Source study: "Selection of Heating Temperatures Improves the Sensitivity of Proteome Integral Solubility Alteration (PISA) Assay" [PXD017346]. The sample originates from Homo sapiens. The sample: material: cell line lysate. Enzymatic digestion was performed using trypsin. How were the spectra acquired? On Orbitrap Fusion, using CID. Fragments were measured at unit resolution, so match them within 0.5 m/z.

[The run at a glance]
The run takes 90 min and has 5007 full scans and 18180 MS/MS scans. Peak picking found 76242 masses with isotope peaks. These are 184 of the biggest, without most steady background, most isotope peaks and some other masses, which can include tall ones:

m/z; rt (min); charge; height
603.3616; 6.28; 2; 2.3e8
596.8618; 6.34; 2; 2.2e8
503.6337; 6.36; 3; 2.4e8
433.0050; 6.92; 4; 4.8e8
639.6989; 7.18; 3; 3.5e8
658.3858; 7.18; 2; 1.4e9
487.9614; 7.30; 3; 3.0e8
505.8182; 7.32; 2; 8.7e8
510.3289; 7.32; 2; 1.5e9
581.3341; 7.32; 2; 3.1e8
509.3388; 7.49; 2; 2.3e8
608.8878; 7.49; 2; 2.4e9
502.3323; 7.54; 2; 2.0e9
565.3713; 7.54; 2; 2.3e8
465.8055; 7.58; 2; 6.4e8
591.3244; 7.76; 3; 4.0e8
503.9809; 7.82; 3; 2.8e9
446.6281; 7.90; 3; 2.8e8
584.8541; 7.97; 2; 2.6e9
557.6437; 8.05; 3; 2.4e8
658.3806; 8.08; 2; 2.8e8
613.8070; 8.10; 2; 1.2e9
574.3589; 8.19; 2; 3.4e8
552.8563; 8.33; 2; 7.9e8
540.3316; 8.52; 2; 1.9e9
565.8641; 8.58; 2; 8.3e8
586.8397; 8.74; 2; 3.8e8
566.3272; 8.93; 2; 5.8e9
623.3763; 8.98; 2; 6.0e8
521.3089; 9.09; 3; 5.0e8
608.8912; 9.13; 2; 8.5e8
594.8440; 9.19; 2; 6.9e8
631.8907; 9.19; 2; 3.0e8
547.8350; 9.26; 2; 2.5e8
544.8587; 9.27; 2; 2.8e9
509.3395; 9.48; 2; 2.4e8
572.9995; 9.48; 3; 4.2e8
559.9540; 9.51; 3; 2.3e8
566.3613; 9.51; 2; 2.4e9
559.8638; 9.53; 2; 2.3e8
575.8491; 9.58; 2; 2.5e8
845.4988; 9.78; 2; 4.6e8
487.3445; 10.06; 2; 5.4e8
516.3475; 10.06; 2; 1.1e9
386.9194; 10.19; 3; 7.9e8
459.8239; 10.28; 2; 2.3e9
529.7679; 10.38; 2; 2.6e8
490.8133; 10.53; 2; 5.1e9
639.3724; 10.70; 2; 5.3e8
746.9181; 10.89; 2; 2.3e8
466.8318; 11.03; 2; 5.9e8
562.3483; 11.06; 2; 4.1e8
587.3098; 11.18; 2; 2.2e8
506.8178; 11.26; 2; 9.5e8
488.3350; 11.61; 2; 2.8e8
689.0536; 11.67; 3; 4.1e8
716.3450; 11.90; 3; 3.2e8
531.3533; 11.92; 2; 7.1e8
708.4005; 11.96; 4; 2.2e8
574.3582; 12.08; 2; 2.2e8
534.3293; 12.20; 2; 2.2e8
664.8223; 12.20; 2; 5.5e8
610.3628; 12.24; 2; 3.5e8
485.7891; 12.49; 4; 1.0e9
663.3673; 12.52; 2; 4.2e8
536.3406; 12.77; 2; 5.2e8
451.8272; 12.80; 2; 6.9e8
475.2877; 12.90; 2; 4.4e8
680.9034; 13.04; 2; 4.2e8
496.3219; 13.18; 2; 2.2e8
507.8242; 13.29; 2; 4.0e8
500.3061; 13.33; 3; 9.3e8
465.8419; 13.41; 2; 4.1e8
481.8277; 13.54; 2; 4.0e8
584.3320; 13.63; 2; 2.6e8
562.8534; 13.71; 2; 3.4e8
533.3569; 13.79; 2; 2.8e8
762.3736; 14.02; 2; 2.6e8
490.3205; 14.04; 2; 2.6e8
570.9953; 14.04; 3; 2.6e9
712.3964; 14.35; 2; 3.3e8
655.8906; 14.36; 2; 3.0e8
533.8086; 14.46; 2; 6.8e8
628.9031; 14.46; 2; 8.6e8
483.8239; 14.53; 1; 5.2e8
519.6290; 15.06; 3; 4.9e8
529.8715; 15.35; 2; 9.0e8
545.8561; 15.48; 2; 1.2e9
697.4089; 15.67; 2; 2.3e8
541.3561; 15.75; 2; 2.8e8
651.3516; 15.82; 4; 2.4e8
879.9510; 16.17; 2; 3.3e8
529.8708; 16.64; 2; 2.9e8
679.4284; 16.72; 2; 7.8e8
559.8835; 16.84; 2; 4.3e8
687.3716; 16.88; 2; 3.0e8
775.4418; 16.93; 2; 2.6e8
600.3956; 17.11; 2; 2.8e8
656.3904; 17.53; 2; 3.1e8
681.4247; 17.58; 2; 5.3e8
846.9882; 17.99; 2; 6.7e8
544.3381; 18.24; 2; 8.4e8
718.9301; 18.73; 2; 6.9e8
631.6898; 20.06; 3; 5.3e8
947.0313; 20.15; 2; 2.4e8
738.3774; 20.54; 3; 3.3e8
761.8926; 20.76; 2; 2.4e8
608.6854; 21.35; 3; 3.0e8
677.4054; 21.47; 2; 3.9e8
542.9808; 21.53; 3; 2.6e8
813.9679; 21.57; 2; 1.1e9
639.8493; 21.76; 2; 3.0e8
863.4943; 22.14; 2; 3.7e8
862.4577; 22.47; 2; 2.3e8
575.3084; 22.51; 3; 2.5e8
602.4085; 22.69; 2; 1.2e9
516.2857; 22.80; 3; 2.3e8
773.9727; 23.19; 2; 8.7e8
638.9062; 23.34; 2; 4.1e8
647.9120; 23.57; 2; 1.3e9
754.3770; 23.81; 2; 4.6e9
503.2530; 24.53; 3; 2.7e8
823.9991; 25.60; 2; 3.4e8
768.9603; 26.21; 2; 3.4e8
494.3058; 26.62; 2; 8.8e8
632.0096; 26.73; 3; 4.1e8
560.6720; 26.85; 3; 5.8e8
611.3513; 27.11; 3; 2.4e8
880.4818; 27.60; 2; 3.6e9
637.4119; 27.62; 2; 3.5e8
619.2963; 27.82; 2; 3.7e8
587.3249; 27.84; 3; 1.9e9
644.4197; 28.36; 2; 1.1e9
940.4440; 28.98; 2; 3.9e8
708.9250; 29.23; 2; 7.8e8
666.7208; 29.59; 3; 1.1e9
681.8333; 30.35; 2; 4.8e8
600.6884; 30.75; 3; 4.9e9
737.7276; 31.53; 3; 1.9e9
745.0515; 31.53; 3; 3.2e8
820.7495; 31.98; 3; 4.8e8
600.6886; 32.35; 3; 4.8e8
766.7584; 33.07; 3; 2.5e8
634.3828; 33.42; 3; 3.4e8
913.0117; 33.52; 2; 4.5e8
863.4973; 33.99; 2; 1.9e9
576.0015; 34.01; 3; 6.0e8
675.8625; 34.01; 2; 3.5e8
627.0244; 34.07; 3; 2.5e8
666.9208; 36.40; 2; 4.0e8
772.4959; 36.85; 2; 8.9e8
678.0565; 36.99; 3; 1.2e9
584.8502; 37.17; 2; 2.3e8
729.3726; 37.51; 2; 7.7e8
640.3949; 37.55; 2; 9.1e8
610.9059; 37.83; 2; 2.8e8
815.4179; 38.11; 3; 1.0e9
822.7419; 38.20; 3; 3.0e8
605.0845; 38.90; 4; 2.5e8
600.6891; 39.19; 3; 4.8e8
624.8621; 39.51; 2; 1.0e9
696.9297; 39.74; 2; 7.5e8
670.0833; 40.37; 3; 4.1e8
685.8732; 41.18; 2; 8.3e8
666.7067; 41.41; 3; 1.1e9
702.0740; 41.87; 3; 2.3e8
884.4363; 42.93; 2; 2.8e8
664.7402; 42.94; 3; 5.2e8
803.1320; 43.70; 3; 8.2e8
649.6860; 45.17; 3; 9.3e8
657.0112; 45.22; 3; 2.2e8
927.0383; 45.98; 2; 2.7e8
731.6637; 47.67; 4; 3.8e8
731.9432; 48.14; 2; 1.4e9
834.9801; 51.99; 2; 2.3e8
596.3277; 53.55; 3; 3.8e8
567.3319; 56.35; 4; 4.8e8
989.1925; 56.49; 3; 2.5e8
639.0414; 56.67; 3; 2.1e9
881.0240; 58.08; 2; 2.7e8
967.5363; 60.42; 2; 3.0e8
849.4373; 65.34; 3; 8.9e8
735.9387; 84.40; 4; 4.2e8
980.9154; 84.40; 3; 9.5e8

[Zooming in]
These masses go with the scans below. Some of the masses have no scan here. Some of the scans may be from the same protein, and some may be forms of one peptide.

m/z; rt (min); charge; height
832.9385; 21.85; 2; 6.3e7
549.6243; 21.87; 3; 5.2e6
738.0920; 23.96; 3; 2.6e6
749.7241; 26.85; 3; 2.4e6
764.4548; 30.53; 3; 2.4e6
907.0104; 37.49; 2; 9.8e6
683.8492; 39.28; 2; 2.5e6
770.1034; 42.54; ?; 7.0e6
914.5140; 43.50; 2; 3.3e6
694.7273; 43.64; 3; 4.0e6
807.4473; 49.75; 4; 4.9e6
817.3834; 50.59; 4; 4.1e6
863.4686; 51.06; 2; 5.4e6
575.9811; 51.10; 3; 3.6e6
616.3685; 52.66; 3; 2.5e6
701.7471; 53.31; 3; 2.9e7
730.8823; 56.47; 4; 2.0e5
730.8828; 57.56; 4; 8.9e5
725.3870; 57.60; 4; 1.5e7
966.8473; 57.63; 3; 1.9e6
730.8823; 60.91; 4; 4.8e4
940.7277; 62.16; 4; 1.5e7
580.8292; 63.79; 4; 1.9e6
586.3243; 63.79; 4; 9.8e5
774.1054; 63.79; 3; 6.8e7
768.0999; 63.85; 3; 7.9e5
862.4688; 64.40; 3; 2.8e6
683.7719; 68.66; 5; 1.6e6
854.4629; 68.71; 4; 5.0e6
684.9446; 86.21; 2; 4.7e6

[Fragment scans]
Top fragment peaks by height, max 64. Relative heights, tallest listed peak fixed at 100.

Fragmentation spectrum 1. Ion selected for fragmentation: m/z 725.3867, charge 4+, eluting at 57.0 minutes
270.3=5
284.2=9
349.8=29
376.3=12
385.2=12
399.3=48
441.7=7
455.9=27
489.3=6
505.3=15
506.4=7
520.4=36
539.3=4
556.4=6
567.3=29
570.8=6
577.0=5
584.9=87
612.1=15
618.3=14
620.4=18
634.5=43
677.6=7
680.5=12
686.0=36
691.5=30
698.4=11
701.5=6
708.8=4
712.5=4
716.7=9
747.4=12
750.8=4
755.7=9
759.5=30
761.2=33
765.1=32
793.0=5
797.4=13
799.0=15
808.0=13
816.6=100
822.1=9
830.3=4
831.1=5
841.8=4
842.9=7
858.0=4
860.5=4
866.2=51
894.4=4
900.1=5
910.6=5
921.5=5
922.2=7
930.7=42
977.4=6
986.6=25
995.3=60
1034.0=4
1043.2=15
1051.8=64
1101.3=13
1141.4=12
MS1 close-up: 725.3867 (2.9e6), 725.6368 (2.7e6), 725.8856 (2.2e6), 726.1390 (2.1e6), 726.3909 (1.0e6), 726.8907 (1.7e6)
Possible identities:
- [TMT6plex]-ISHMVIEEVNFMQNHLEIEK[TMT6plex]: 0.99
Protein: Shootin-1 (SHTN1, A0MZ66)
Ions assigned: b3^2 (284.2); b4^2 (349.8); y1 (376.3); b5^2 (399.3); b6^2 (455.9); y2 (505.3); y2 isotope (506.4); b7^2 (520.4); a3 (539.3); y7^2 (556.4); b3 (567.3); b8^2 (584.9); y3 (618.3); y8^2 (620.4); b9^2 (634.5); b15^3 or b4-H2O (680.5); y9^2 (686.0); b10^2 (691.5); b4 (698.4); y15^3 (701.5); y4 (747.4); y10^2 (759.5); b17^3 (761.2); b11^2 (765.1); b5 (797.4); b18^3 (799.0); y11^2 (816.6); y5 (860.5); y12^2 (866.2); b13^2 (894.4); b6 (910.6); y13-H2O^2 (921.5); y13^2 (930.7); y14^2 (995.3); y15^2 (1051.8); y16^2 (1101.3); b17^2 (1141.4)

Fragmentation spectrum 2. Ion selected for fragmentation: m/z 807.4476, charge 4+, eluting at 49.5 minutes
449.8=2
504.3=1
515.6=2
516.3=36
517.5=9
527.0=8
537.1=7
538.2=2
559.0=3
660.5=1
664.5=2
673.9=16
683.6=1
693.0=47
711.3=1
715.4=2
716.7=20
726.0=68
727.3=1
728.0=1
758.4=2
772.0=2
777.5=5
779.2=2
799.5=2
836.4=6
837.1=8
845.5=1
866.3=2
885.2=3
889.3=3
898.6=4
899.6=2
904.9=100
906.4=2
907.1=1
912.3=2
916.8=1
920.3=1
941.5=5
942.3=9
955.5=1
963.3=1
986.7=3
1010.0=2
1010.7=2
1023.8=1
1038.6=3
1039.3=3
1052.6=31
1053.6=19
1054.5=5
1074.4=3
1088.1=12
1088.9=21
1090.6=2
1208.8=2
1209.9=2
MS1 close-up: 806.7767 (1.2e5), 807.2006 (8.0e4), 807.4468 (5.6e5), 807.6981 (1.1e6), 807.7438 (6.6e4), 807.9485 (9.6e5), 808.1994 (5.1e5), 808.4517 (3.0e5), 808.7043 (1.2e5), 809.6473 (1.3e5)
Possible identities:
- [TMT6plex]-PGFEVK[TMT6plex]PSELEPLHGVPGPGLDPFPR: 0.99
Protein: Atrophin-1 (ATN1, P54259)
Ions assigned: y4 (516.3); y10^2 (527.0); b6^2 (559.0); y13-H2O^2 (664.5); b15^3 (693.0); b16^3 (726.0); b12^2 (885.2); y8 (898.6); b22^3 (904.9); b13^2 (941.5); b14^2 (1010.0); b15^2 (1038.6); y10 (1052.6); y10 isotope (1053.6); b16^2 (1088.1); y12 (1208.8); y12 isotope (1209.9)

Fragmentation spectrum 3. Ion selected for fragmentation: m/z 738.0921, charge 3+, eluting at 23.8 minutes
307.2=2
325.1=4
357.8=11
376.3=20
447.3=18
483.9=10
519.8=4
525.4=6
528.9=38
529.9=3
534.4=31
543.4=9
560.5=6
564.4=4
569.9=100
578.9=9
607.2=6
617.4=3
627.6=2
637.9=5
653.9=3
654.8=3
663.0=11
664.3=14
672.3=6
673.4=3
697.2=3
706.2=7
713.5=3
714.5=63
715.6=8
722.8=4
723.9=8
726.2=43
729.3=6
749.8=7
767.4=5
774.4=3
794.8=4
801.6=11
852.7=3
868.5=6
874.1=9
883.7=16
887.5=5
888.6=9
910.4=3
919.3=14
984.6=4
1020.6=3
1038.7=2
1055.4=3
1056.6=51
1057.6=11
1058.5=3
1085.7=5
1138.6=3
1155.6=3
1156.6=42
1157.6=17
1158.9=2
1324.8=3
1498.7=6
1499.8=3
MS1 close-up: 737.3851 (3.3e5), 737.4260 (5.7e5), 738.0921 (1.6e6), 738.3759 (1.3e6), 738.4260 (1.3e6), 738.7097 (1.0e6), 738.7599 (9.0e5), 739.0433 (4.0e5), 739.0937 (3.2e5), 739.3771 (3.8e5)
Possible identities:
- [TMT6plex]-VTLEGPSATAPASSPGLAK[TMT6plex]: 0.99
Protein: Coiled-coil and C2 domain-containing protein 1A (CC2D1A, Q6P1N0)
Ions assigned: y5^2 (357.8); y1 (376.3); y2 (447.3); y9-H2O^2 (519.8); b3-H2O (525.4); y9^2 (528.9); b9-H2O^2 (534.4); b3 or b9^2 (543.4); y3 (560.5); y10^2 (564.4); b10-H2O^2 (569.9); b10^2 (578.9); y4 (617.4); b12-H2O^2 (653.9); b12^2 (663.0); b4 (672.3); y5 (714.5); y5 isotope (715.6); b14^2 (749.8); y6 (801.6); b17^2 (883.7); y7 (888.6); b18^2 (919.3); b8 (984.6); y9 (1056.6); y9 isotope (1057.6); b9 (1085.7); b10-H2O (1138.6); b10 (1156.6); b10 isotope (1157.6); b12 (1324.8); b14 (1498.7); b14 isotope (1499.8)

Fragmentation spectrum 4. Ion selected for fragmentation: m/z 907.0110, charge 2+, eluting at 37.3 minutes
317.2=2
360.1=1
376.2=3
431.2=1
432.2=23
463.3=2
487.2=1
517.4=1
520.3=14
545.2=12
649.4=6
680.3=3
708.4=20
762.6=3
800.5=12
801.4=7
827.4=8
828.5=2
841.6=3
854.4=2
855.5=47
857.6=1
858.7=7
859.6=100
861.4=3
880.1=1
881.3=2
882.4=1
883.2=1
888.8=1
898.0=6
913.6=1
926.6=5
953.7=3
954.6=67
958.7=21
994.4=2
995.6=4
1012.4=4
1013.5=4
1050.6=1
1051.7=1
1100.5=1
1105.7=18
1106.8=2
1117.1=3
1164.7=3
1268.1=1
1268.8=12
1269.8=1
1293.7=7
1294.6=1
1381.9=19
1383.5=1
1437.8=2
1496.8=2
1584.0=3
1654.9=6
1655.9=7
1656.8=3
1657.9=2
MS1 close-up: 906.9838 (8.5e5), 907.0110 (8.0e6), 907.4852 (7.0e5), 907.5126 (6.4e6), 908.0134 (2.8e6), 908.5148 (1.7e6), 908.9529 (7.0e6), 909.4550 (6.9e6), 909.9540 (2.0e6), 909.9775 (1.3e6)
Possible identities:
- [TMT6plex]-SDLYFVPLEGSK[TMT6plex]: 0.99
Protein: Atrophin-1 (ATN1, P54259)
Ions assigned: y1 (376.2); b2 (432.2); y2 (463.3); y3 (520.3); b3 (545.2); y4 (649.4); a4 (680.3); b4 (708.4); y5 (762.6); a5 (827.4); y6-H2O (841.6); b5 (855.5); y6 (859.6); precursor-H2O^2 (898.0); a6 (926.6); b6 (954.6); y7 (958.7); y8 (1105.7); y8 isotope (1106.8); b8 (1164.7); y9 (1268.8); y9 isotope (1269.8); b9 (1293.7); b9 isotope (1294.6); y10 (1381.9); y11 (1496.8)

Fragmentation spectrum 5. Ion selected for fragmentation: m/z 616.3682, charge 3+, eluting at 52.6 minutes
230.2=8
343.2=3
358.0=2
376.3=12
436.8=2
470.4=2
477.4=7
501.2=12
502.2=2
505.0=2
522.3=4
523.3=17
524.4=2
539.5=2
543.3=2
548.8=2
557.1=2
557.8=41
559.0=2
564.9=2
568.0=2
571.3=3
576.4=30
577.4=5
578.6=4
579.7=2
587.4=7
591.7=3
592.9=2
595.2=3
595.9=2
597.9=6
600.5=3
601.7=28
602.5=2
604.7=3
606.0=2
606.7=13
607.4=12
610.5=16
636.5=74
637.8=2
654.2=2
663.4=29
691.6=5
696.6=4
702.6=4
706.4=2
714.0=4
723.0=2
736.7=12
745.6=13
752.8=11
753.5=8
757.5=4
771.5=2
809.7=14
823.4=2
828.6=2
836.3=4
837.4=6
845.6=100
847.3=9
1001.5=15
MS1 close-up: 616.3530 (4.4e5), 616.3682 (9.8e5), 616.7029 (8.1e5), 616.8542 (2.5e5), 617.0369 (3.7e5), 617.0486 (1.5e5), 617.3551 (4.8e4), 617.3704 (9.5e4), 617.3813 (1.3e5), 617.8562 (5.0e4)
Possible identities:
- [TMT6plex]-LTVYTTLIDVTK[TMT6plex] with a sodium ion in place of a proton (+21.982 Da) (unlocalised): 0.40
Protein: Acid ceramidase (ASAH1, Q13510), if the peptide is right
Ions assigned: b1 (343.2); y1 (376.3); y2 (477.4); b3 (543.3); y8^2 (571.3); y3 (576.4); y3 isotope (577.4); precursor-H2O^3 (610.5); b9^2 (636.5); y10^2 (702.6); b11^2 (736.7); y11^2 (752.8)

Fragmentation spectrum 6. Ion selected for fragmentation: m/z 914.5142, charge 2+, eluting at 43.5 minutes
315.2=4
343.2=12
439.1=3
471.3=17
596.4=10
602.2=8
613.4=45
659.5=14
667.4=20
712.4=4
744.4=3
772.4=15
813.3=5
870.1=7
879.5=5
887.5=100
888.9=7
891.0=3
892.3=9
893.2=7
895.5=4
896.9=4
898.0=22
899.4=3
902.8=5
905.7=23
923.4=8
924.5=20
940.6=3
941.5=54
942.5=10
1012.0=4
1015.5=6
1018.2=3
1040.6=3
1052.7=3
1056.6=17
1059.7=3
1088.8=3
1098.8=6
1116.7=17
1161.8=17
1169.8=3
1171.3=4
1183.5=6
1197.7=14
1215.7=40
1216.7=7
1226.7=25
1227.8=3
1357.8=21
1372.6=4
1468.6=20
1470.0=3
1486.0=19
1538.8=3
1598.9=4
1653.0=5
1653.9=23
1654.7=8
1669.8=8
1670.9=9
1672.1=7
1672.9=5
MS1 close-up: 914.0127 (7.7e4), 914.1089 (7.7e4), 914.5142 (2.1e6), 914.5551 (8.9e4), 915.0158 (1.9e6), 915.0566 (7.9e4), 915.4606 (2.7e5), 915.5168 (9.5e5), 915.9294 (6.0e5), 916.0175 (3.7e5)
Possible identities:
- [TMT6plex]-IQMGIDQTVPLLDR: 0.99
Protein: BLOC-1-related complex subunit 5 (BORCS5, Q969J3)
Ions assigned: a1 (315.2); b1 (343.2); b2 or y8^2 (471.3); y5-NH3 (596.4); b3 (602.2); y5 (613.4); b4 (659.5); y6 (712.4); a5 (744.4); b5 (772.4); b6 (887.5); precursor-H2O^2 (905.7); y8-NH3 (924.5); y8 (941.5); y8 isotope (942.5); b7 (1015.5); y9 (1056.6); b8 (1116.7); y10 (1169.8); b9-H2O (1197.7); b9 (1215.7); b9 isotope (1216.7); y11 (1226.7); y11 isotope (1227.8); y12 (1357.8); b12 (1538.8); b13 (1653.9); b13 isotope (1654.7)

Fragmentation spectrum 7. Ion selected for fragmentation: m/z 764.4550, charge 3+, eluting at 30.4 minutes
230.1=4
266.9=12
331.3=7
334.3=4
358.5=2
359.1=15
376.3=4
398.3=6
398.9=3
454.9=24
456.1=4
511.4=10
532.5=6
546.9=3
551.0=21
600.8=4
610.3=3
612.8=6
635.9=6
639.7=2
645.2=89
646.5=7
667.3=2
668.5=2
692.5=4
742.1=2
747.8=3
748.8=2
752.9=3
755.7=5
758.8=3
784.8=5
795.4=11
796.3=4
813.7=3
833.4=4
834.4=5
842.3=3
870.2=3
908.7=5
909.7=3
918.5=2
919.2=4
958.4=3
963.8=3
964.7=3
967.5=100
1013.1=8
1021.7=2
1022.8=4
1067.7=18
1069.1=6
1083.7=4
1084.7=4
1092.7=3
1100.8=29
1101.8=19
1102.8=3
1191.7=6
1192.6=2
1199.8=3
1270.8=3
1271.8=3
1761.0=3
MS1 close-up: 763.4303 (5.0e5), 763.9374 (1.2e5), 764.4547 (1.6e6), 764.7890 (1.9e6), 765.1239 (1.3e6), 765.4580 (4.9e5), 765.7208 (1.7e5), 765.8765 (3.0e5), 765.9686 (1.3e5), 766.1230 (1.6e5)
Possible identities:
- [TMT6plex]-EPPGGQLLAVPAVSVDRK[TMT6plex]: 0.99
Protein: CDK2-associated and cullin domain-containing protein 1 (CACUL1, Q86Y37)
Ions assigned: y2^2 (266.9); a1 (331.3); b1 (359.1); y1 (376.3); b7^2 (454.9); b8^2 (511.4); y2 (532.5); b9^2 (546.9); y8^2 (551.0); b4 (610.3); b11^2 or y17^3 (645.2); b5 (667.3); y11^2 (692.5); b6 (795.4); b6 isotope (796.3); y15^2 (870.2); b7 (908.7); b7 isotope (909.7); y16^2 (918.5); y17^2 (967.5); b8 (1021.7); y8-NH3 (1083.7); b9 (1092.7); y8 (1100.8); y8 isotope (1101.8); b10 (1191.7); b10 isotope (1192.6); y9 (1199.8)

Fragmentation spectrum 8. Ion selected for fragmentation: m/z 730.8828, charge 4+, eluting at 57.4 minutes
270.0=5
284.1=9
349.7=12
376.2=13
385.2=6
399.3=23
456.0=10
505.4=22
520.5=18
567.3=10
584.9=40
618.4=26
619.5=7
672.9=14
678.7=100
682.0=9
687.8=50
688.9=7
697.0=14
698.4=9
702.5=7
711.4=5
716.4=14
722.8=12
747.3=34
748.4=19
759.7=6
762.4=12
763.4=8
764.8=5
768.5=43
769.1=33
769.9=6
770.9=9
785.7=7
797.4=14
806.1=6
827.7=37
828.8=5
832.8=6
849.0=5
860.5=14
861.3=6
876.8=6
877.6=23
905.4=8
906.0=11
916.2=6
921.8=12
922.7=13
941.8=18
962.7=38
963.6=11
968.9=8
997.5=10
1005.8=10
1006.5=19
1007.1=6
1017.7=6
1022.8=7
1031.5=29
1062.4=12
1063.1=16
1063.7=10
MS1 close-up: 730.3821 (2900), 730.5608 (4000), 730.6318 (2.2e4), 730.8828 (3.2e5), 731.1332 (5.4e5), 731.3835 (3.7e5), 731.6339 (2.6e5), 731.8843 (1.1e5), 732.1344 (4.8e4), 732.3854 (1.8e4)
Possible identities: not identified

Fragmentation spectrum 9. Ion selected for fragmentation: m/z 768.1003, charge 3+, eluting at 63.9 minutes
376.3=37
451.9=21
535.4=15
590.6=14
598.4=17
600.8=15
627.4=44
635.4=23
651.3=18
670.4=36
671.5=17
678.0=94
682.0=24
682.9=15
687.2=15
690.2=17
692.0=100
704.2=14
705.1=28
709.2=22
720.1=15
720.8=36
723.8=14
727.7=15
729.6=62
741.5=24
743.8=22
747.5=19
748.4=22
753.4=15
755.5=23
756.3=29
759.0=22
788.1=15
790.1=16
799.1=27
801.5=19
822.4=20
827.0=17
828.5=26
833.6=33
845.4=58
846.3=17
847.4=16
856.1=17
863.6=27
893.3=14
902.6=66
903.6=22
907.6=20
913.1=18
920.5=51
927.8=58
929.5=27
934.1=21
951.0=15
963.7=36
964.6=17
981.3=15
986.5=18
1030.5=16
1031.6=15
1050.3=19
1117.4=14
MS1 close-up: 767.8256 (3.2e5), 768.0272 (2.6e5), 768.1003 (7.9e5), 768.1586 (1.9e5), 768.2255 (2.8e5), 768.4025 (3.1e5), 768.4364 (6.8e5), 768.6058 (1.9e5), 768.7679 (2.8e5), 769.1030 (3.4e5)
Possible identities:
- [TMT6plex]-TWIEGLTGLS[Dehydrated]IGPDFQK[TMT6plex]: 0.40
- [TMT6plex]-TWIEGLTGLSIGPD[Dehydrated]FQK[TMT6plex]: 0.30
- [TMT6plex]-TWIEGLT[Dehydrated]GLSIGPDFQK[TMT6plex]: 0.15
Too few site-determining ions to place the modification firmly.
Protein: Calponin-2 (CNN2, Q99439)
Ions assigned (first sequence): y1 (376.3); b9^2 (600.8); b10^2 (635.4); y3 (651.3); b11^2 (692.0); b12^2 (720.8); b4-H2O (741.5); y5 (863.6); y6 (920.5); b6 (929.5); y16^2 (986.5); b7 (1030.5)

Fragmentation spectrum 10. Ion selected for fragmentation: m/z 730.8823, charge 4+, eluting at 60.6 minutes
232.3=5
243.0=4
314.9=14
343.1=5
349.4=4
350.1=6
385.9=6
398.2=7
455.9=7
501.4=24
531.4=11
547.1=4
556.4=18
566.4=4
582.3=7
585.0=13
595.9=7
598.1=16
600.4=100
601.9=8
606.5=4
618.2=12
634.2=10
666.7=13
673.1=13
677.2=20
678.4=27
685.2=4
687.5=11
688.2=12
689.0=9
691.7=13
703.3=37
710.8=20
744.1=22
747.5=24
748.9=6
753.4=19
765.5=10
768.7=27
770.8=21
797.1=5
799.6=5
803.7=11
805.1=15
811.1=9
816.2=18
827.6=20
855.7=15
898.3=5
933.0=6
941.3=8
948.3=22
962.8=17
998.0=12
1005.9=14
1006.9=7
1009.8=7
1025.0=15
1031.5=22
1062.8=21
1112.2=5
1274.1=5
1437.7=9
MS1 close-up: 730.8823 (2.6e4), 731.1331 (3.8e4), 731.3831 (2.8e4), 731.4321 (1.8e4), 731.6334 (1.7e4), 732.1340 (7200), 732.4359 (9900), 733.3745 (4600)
Possible identities: unidentified

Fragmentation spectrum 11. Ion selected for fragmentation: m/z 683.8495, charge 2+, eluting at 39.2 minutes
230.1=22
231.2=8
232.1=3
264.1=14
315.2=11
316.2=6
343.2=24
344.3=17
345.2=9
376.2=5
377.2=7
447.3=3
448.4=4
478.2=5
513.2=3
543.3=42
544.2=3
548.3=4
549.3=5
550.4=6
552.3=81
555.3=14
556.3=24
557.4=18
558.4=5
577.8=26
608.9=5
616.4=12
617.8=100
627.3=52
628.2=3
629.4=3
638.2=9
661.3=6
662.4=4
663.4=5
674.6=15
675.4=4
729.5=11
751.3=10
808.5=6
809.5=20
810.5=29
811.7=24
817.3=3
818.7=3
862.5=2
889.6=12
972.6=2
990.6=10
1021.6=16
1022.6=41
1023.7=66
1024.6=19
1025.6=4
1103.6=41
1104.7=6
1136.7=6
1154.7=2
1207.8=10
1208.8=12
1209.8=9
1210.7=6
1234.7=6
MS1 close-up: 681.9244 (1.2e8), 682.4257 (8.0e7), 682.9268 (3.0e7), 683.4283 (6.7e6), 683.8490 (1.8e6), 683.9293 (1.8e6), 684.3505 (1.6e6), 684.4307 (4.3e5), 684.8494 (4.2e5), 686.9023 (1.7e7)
Possible identities:
- [TMT6plex]-DGTILC[Carbamidomethyl]TLMN: 0.99
Protein: Calponin-2 (CNN2, Q99439)
Ions assigned: y2 (264.1); y3 (377.2); y4 (478.2); b4 (616.4); y5 (638.2); precursor-H2O^2 (674.6); b5 (729.5); y6 (751.3); b6 (889.6); b7-H2O (972.6); b7 (990.6); y9 (1022.6); b8 (1103.6); b8 isotope (1104.7); b9 (1234.7)

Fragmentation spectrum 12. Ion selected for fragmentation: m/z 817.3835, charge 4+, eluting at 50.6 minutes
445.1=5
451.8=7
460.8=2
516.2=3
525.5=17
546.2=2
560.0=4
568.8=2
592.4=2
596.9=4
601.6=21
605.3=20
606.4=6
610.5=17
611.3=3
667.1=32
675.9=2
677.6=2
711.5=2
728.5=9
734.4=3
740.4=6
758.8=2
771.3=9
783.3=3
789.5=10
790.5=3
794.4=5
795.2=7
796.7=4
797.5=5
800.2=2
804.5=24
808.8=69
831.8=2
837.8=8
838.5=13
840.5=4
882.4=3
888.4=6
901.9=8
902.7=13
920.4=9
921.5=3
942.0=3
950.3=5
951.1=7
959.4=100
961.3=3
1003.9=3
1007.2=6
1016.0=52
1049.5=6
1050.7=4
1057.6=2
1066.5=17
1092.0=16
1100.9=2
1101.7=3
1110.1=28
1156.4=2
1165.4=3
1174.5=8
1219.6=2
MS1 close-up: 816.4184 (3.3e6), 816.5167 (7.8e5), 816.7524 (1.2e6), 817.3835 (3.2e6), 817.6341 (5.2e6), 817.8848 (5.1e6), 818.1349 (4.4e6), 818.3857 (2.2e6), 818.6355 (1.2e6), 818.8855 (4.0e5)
Possible identities:
- [TMT6plex]-FDIPSMESTLNQSAMMETLYSDPHHR: 0.90
Protein: Centrosomal protein of 85 kDa (CEP85, Q6P2H3)
Ions assigned: b7^2 (525.5); y4 (546.2); y15^3 (601.6); b3 (605.3); b3 isotope (606.4); b5-H2O (771.3); b5 (789.5); b5 isotope (790.5); y13^2 (794.4); y14^2 (837.8); y15^2 (901.9); b6 (920.4); b6 isotope (921.5); y16^2 (959.4); b7 (1049.5); b7 isotope (1050.7); y20^2 (1174.5); b9-H2O (1219.6)

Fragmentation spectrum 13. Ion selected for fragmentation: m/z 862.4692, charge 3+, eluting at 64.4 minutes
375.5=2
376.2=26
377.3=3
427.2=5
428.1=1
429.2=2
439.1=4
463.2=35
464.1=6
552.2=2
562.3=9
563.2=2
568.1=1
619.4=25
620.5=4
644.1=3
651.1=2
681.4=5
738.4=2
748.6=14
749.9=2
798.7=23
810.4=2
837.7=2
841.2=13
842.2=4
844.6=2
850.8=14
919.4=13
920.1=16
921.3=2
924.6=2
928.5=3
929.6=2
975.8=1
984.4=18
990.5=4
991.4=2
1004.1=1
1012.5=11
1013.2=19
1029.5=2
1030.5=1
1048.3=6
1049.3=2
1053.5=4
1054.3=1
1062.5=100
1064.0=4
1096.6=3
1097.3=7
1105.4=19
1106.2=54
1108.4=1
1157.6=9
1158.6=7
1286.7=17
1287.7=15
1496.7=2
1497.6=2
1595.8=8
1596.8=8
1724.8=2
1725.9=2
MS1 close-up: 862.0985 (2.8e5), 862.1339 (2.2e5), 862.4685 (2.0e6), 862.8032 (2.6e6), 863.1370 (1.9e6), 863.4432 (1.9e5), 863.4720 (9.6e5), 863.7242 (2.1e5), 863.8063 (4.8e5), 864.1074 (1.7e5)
Possible identities:
- [TMT6plex]-FFQEFTQEPLVEIEGVSK[TMT6plex]: 0.99
Protein: Zinc finger protein 131 (ZNF131, P52739)
Ions assigned: y1 (376.2); y2 (463.2); y2 isotope (464.1); y3 (562.3); y3 isotope (563.2); y4 (619.4); y4 isotope (620.5); y5 or b10^2 (748.6); b11^2 (798.7); b13^2 (919.4); b5 (928.5); b5 isotope (929.6); b14^2 (984.4); y7 (990.5); y7 isotope (991.4); b15^2 or b6-NH3 (1012.5); b6 (1029.5); b6 isotope (1030.5); b16^2 (1062.5); y17^2 or b17^2 (1105.4); b7 (1157.6); b7 isotope (1158.6); b8 (1286.7); b8 isotope (1287.7); b10 (1496.7); b11 (1595.8); b11 isotope (1596.8); b12 (1724.8); b12 isotope (1725.9)

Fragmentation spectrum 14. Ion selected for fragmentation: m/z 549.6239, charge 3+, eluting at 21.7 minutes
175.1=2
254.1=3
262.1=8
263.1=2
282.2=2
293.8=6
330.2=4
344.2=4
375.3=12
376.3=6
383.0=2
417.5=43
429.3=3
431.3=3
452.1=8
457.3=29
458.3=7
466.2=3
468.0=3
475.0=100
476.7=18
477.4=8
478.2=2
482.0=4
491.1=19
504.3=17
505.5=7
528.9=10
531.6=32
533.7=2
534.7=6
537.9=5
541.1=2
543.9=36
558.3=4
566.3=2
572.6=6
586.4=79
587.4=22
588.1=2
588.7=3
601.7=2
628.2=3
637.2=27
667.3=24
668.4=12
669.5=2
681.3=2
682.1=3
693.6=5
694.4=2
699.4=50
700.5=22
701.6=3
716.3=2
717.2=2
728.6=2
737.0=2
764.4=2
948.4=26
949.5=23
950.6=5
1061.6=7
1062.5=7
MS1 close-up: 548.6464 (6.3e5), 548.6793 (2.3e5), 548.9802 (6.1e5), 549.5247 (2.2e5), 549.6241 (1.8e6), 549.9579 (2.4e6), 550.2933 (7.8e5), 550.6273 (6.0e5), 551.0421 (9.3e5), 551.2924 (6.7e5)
Possible identities:
- [TMT6plex]-NIEIDS[Dehydrated]PYEISR: 0.70
- [TMT6plex]-NIEID[Dehydrated]SPYEISR: 0.20
Too few site-determining ions to place the modification firmly.
Protein: Dolichyl-diphosphooligosaccharide--protein glycosyltransferase subunit 1 (RPN1, P04843)
Ions assigned (first sequence): y1 (175.1); y2 (262.1); b1 (344.2); y3 (375.3); y6^2 (383.0); y7^2 (417.5); a2 (429.3); b2 (457.3); b2 isotope (458.3); y8^2 (475.0); b7^2 (491.1); y4 (504.3); y4 isotope (505.5); y9^2 (531.6); precursor-H2O^3 (543.9); a3 (558.3); b3 (586.4); b3 isotope (587.4); b9^2 (637.2); y5 (667.3); y5 isotope (668.4); b10^2 (693.6); b4 (699.4); b4 isotope (700.5); b11^2 (737.0); y6 (764.4); y8 (948.4); y9 (1061.6)

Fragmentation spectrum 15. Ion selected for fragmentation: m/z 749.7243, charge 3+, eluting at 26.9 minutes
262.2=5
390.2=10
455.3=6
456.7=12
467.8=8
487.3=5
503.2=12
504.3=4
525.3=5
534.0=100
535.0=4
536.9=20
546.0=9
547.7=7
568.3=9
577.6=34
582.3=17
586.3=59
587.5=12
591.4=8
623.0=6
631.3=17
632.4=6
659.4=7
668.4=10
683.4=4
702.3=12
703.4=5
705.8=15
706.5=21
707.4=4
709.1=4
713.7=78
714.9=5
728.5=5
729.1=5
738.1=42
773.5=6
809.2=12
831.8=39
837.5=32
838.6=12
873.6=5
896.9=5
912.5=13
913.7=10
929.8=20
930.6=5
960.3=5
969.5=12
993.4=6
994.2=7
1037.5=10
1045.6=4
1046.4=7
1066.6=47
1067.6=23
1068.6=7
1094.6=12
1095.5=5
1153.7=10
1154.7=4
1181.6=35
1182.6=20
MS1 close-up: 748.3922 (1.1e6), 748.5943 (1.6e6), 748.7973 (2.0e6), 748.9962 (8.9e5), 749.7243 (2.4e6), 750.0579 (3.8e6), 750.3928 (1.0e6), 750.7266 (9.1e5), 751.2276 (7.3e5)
Possible identities:
- [TMT6plex]-PQMPPGPC[Carbamidomethyl]SPGPLAQLQSR: 0.99
Protein: Coiled-coil and C2 domain-containing protein 1A (CC2D1A, Q6P1N0)
Ions assigned: y2 (262.2); y3 (390.2); b2 (455.3); y8^2 (456.7); y4 (503.2); y4 isotope (504.3); y10^2 (534.0); b3-H2O or y11-H2O^2 (568.3); y11^2 (577.6); b9-H2O^2 (582.3); b3 (586.3); b3 isotope (587.5); b9^2 (591.4); y5 (631.3); y5 isotope (632.4); b11-H2O^2 (659.4); b11^2 (668.4); b4 (683.4); y6 (702.3); y6 isotope (703.4); y13^2 (705.8); b13^2 (773.5); b14^2 (809.2); y16^2 (831.8); b6 (837.5); b6 isotope (838.6); y17^2 (896.9); y8 (912.5); b16^2 (929.8); y9 (969.5); b17^2 (993.4); b18^2 (1037.5); y10 (1066.6); y10 isotope (1067.6); b8 (1094.6); b8 isotope (1095.5); y11 (1153.7); y11 isotope (1154.7); b9 (1181.6); b9 isotope (1182.6)

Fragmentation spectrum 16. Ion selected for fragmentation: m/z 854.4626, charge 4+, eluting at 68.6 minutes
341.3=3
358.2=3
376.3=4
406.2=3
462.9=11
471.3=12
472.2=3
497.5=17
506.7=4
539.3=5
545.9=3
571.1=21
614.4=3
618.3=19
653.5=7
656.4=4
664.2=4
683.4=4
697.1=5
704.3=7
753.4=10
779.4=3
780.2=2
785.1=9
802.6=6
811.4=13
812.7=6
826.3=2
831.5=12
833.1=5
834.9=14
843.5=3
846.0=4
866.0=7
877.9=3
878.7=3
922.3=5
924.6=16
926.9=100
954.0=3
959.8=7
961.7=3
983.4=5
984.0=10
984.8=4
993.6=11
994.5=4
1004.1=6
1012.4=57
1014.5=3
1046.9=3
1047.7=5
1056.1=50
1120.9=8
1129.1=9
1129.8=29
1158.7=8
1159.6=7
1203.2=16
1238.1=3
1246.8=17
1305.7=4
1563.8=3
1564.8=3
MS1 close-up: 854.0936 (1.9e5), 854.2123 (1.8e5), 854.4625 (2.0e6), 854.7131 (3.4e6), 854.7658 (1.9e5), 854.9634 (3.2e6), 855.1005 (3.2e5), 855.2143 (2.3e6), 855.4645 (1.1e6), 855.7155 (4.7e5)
Possible identities:
- [TMT6plex]-QLPDQISFFSGNPSVEIVHGIMHLYK[TMT6plex]: 0.99
Protein: BRCA1-associated protein (BRAP, Q7Z569)
Ions assigned: b1 (358.2); y1 (376.3); b6^2 (462.9); b2 (471.3); b2 isotope (472.2); y2 (539.3); y7^2 (545.9); y8^2 (614.4); y14^3 (618.3); b4 (683.4); y18^3 (753.4); y11^2 (785.1); b5 (811.4); y12^2 (834.9); b6 (924.6); y14^2 (926.9); y15^2 (984.0); b7-H2O (993.6); y16^2 (1012.4); y18^2 (1129.1); b8 (1158.7); b8 isotope (1159.6); b9 (1305.7); b12 (1563.8); b12 isotope (1564.8)

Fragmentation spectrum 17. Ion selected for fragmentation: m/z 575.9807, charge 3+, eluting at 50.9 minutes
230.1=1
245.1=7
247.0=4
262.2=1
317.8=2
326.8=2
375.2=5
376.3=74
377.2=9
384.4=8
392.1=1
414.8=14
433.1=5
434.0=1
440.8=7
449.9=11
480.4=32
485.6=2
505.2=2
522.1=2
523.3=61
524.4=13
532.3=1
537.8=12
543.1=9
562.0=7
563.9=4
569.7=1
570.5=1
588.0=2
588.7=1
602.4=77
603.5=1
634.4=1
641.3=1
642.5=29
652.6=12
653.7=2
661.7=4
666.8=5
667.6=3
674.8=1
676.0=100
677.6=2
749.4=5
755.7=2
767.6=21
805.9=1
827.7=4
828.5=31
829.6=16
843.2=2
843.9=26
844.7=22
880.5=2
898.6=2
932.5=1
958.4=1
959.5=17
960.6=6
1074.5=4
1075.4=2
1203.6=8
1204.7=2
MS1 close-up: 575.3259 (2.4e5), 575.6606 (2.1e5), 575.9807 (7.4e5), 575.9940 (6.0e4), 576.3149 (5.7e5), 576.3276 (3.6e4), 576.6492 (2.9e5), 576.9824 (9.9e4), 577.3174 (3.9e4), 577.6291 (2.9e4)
Possible identities:
- [TMT6plex]-LAEVWMDEFK[TMT6plex]: 0.99
Protein: Polypeptide N-acetylgalactosaminyltransferase 1 (GALNT1, Q10472) (or a close relative)
Ions assigned: y1 (376.3); y1 isotope (377.2); y4^2 (384.4); b5^2 (414.8); y5-H2O^2 (440.8); y5^2 (449.9); b6^2 (480.4); y2 (523.3); y2 isotope (524.4); b7^2 (537.8); y6^2 (543.1); b8^2 (602.4); b4 (642.5); y3 (652.6); y3 isotope (653.7); b9-H2O^2 (666.8); b9^2 (676.0); y4-H2O (749.4); y4 (767.6); b5 (828.5); b5 isotope (829.6); y5-H2O (880.5); y5 (898.6); b6 (959.5); b6 isotope (960.6); b7 (1074.5); b7 isotope (1075.4); b8 (1203.6); b8 isotope (1204.7)

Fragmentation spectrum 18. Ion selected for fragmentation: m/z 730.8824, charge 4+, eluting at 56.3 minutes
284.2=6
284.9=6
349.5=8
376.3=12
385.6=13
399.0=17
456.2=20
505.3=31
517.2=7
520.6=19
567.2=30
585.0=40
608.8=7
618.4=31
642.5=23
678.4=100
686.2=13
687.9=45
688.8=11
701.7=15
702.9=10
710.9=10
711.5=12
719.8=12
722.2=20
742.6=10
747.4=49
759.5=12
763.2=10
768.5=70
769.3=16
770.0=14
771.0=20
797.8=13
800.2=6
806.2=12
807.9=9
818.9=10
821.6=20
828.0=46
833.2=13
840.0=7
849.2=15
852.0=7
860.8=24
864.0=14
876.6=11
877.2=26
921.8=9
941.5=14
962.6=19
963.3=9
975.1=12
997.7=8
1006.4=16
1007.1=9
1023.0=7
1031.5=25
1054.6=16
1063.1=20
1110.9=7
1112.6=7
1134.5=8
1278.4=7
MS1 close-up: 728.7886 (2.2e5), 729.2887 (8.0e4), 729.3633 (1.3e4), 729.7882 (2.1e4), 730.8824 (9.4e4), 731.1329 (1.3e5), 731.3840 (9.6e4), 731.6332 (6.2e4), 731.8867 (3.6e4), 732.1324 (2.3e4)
Possible identities: unidentified

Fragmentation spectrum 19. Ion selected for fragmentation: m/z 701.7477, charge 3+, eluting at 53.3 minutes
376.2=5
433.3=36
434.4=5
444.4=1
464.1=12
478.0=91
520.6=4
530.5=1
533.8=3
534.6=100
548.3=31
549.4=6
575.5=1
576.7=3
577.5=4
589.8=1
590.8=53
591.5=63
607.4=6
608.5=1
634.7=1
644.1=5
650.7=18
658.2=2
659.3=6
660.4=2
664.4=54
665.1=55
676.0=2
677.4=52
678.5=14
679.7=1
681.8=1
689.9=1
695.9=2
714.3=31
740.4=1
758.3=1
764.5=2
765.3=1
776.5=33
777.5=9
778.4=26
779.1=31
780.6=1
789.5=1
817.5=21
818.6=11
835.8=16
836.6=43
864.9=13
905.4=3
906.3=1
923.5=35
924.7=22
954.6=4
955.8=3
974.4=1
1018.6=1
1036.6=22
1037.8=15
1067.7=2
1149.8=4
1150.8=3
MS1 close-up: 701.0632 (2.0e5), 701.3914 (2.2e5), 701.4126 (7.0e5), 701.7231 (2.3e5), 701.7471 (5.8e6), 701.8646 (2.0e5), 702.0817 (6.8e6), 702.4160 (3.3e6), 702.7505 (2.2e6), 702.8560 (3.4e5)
Possible identities:
- [TMT6plex]-TLYPLHILFVEDGK[TMT6plex]: 0.99
Protein: AP-1 complex subunit beta-1 (AP1B1, Q10567)
Ions assigned: y1 (376.2); y2 (433.3); y2 isotope (434.4); b6^2 (478.0); b7^2 (534.6); y3 (548.3); y3 isotope (549.4); b8^2 (590.8); b3 (607.4); b3 isotope (608.5); y9^2 (644.1); y4-H2O (659.3); y4-H2O isotope (660.4); b9^2 (664.4); y4 (677.4); y4 isotope (678.5); b10^2 (714.3); y5 (776.5); y5 isotope (777.5); b11^2 (778.4); b5 (817.5); b5 isotope (818.6); b12^2 (835.8); b13^2 (864.9); y6-H2O (905.4); y6-H2O isotope (906.3); y6 (923.5); y6 isotope (924.7); b6 (954.6); y7 (1036.6); y7 isotope (1037.8); y8 (1149.8); y8 isotope (1150.8)

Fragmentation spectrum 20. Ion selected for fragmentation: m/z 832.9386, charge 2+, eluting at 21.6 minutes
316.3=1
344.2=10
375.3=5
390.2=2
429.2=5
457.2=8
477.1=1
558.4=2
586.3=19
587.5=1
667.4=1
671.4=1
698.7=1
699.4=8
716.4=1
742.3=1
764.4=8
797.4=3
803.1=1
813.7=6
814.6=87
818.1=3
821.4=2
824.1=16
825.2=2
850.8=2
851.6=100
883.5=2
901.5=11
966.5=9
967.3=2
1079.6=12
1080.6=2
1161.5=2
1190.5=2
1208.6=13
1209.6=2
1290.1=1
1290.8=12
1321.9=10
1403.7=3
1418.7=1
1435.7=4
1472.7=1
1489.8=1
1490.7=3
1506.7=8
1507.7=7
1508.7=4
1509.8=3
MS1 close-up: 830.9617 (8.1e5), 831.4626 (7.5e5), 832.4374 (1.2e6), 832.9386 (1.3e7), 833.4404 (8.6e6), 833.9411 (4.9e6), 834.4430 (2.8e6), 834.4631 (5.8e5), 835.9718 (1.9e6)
Possible identities:
- [TMT6plex]-NIEIDSPYEISR: 0.99
Protein: Dolichyl-diphosphooligosaccharide--protein glycosyltransferase subunit 1 (RPN1, P04843)
Ions assigned: b1 (344.2); y3 (375.3); a2 (429.2); b2 (457.2); a3 (558.4); b3 (586.3); b3 isotope (587.5); y5 (667.4); b4 (699.4); y6 (764.4); b5-NH3 (797.4); b5 (814.6); precursor-H2O^2 (824.1); y7 (851.6); b6-H2O (883.5); b6 (901.5); y8 (966.5); y8 isotope (967.3); y9 (1079.6); y9 isotope (1080.6); b8 (1161.5); y10 (1208.6); y10 isotope (1209.6); b9 (1290.8); y11 (1321.9); b10 (1403.7); b11 (1490.7)

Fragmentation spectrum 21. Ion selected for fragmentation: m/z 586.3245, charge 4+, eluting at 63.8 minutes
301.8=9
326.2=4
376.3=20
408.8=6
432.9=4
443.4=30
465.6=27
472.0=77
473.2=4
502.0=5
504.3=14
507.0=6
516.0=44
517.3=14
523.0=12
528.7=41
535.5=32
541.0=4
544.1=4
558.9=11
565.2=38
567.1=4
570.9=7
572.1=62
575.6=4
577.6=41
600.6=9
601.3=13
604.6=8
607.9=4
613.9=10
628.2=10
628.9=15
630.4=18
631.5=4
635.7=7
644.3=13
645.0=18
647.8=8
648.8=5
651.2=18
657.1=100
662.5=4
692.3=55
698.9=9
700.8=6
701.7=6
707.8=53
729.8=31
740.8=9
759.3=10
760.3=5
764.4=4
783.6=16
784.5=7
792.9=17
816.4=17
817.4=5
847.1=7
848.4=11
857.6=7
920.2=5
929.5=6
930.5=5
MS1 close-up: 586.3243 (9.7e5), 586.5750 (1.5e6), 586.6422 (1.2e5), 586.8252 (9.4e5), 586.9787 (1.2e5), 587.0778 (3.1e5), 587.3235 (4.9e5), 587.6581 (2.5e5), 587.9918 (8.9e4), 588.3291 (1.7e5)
Possible identities:
- [TMT6plex]-TWIEGLTGLSIGPDFQK[TMT6plex], carrying a sodium ion in place of a proton (+21.982 Da) at an undetermined site: 0.90
Protein: Calponin-2 (CNN2, Q99439)
Ions assigned: y3^2 (326.2); y1 (376.3); y5^2 (443.4); y6^2 (472.0); y2 (504.3); b2 (517.3); b8-H2O^2 (535.5); y8^2 (572.1); b9^2 (601.3); y9^2 (628.2); b3 (630.4); b3 isotope (631.5); b10^2 (644.3); y10^2 (657.1); y11^2 (707.8); b12^2 (729.8); b4 (759.3); b4 isotope (760.3); y13^2 (792.9); b5 (816.4); b5 isotope (817.4); b6 (929.5); b6 isotope (930.5)

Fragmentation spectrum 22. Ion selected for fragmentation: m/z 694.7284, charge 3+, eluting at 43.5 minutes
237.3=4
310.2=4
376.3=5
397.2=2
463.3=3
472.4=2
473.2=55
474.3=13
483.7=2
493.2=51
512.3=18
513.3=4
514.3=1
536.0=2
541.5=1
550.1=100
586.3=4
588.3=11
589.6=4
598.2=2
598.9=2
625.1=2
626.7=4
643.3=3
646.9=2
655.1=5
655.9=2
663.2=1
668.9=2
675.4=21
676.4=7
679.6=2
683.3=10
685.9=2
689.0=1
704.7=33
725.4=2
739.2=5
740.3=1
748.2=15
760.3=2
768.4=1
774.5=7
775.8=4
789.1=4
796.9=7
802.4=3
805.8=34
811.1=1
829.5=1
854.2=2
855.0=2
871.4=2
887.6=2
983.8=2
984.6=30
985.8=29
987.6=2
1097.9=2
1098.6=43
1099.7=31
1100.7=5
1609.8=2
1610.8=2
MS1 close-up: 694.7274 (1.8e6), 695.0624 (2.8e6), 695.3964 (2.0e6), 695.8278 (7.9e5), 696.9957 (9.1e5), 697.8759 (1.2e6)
Possible identities:
- [TMT6plex]-ENVPK[TMT6plex]SGTPQLPSNR: 0.25
Protein: Isoform 2 of Galectin-8 (LGALS8, O00214-2), if the peptide is right
Ions assigned: y3 (376.3); y4 or b2 (473.2); y5 (586.3); y13^2 or b11^2 (805.8)

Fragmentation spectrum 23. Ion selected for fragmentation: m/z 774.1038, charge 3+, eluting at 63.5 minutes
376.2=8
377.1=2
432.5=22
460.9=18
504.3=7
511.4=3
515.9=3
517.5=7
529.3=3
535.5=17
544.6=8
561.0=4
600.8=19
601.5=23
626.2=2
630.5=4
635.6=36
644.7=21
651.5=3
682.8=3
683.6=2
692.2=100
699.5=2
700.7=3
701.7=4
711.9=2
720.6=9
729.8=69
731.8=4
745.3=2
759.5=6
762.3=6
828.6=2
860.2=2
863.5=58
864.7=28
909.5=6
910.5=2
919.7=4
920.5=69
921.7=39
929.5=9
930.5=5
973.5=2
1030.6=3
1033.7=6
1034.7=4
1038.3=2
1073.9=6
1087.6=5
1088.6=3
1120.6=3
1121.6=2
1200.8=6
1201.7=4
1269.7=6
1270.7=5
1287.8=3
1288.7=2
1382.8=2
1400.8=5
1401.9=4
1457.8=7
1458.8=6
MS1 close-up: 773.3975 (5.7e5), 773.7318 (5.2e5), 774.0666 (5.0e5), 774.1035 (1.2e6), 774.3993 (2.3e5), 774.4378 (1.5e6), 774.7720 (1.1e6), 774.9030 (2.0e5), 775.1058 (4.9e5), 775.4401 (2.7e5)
Compared with scan 21, the neutral mass is about 21.98 Da lighter. The peaks in common include scan 21's b3, b4, b6, b10^2, b12^2, y1 and y2. Moved by the same mass, divided by the ion's charge: that scan's y5^2 to 432.5, y6^2 to 460.9, y8^2 to 561.0.
Possible identities:
- [TMT6plex]-TWIEGLTGLSIGPDFQK[TMT6plex]: 0.99
Protein: Calponin-2 (CNN2, Q99439)
Ions assigned: y1 (376.2); y1 isotope (377.1); y5^2 (432.5); y6^2 (460.9); y2 (504.3); b8-H2O^2 (535.5); y8^2 (561.0); b9^2 (600.8); b3 (630.5); b10-H2O^2 (635.6); b10^2 (644.7); y3 (651.5); b11-H2O^2 (692.2); b12-H2O^2 (720.6); b12^2 (729.8); b4 (759.5); y5 (863.5); y6 (920.5); y6 isotope (921.7); b6 (929.5); b6 isotope (930.5); b7 (1030.6); y7 (1033.7); y7 isotope (1034.7); b8 (1087.6); b8 isotope (1088.6); y8 (1120.6); y8 isotope (1121.6); b9 (1200.8); b9 isotope (1201.7); b10-H2O (1269.7); b10-H2O isotope (1270.7); b10 (1287.8); b10 isotope (1288.7); b11-H2O (1382.8); b11 (1400.8); b11 isotope (1401.9); b12 (1457.8); b12 isotope (1458.8)

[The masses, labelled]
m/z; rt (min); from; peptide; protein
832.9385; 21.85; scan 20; [TMT6plex]-NIEIDSPYEISR; RPN1
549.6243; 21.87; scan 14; [TMT6plex]-NIEIDS[Dehydrated]PYEISR (site uncertain); RPN1
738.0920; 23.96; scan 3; [TMT6plex]-VTLEGPSATAPASSPGLAK[TMT6plex]; CC2D1A
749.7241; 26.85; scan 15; [TMT6plex]-PQMPPGPC[Carbamidomethyl]SPGPLAQLQSR; CC2D1A
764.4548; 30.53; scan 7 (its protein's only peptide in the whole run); [TMT6plex]-EPPGGQLLAVPAVSVDRK[TMT6plex]; CACUL1 (rests on one peptide)
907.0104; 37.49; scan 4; [TMT6plex]-SDLYFVPLEGSK[TMT6plex]; ATN1
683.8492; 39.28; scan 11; [TMT6plex]-DGTILC[Carbamidomethyl]TLMN; CNN2
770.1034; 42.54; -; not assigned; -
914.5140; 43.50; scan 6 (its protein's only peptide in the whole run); [TMT6plex]-IQMGIDQTVPLLDR; BORCS5 (rests on one peptide)
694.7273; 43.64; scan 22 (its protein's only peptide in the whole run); [TMT6plex]-ENVPK[TMT6plex]SGTPQLPSNR (only a guess); LGALS8, if the peptide is right (rests on one peptide)
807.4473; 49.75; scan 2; [TMT6plex]-PGFEVK[TMT6plex]PSELEPLHGVPGPGLDPFPR; ATN1
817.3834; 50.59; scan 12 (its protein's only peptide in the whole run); [TMT6plex]-FDIPSMESTLNQSAMMETLYSDPHHR; CEP85 (rests on one peptide)
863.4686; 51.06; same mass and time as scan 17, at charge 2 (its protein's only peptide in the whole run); [TMT6plex]-LAEVWMDEFK[TMT6plex]; GALNT1 (or a close relative) (rests on one peptide)
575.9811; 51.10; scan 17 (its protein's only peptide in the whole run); [TMT6plex]-LAEVWMDEFK[TMT6plex]; GALNT1 (or a close relative) (rests on one peptide)
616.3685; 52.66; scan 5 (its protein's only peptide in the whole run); [TMT6plex]-LTVYTTLIDVTK[TMT6plex], carrying a sodium ion in place of a proton (+21.982 Da) at an undetermined site (only a guess); ASAH1, if the peptide is right (rests on one peptide)
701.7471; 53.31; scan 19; [TMT6plex]-TLYPLHILFVEDGK[TMT6plex]; AP1B1
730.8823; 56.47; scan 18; not assigned; -
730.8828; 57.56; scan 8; not assigned; -
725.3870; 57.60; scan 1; [TMT6plex]-ISHMVIEEVNFMQNHLEIEK[TMT6plex]; SHTN1
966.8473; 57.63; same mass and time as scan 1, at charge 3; [TMT6plex]-ISHMVIEEVNFMQNHLEIEK[TMT6plex]; SHTN1
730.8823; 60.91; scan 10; not assigned; -
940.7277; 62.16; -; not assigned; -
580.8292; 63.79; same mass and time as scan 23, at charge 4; [TMT6plex]-TWIEGLTGLSIGPDFQK[TMT6plex]; CNN2
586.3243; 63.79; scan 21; [TMT6plex]-TWIEGLTGLSIGPDFQK[TMT6plex] with a sodium ion in place of a proton (+21.982 Da) (unlocalised); CNN2
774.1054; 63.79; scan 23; [TMT6plex]-TWIEGLTGLSIGPDFQK[TMT6plex]; CNN2
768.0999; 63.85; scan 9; [TMT6plex]-TWIEGLTGLS[Dehydrated]IGPDFQK[TMT6plex] (site uncertain); CNN2
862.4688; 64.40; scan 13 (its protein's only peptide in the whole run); [TMT6plex]-FFQEFTQEPLVEIEGVSK[TMT6plex]; ZNF131 (rests on one peptide)
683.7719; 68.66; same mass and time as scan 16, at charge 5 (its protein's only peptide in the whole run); [TMT6plex]-QLPDQISFFSGNPSVEIVHGIMHLYK[TMT6plex]; BRAP (rests on one peptide)
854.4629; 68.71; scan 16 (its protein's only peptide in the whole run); [TMT6plex]-QLPDQISFFSGNPSVEIVHGIMHLYK[TMT6plex]; BRAP (rests on one peptide)
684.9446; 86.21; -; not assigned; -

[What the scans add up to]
- Scans 2 and 4: 2 peptides of Atrophin-1 (ATN1, P54259). These scans cover residues 780-791 and 948-973 of its 1190 residues.
- Scans 3 and 15: 2 peptides of Coiled-coil and C2 domain-containing protein 1A (CC2D1A, Q6P1N0). These scans cover residues 226-263 of its 951 residues.
- Scans 9, 11, 21 and 23: 2 peptides of Calponin-2 (CNN2, Q99439). These scans cover residues 36-52 and 56-65 of its 309 residues.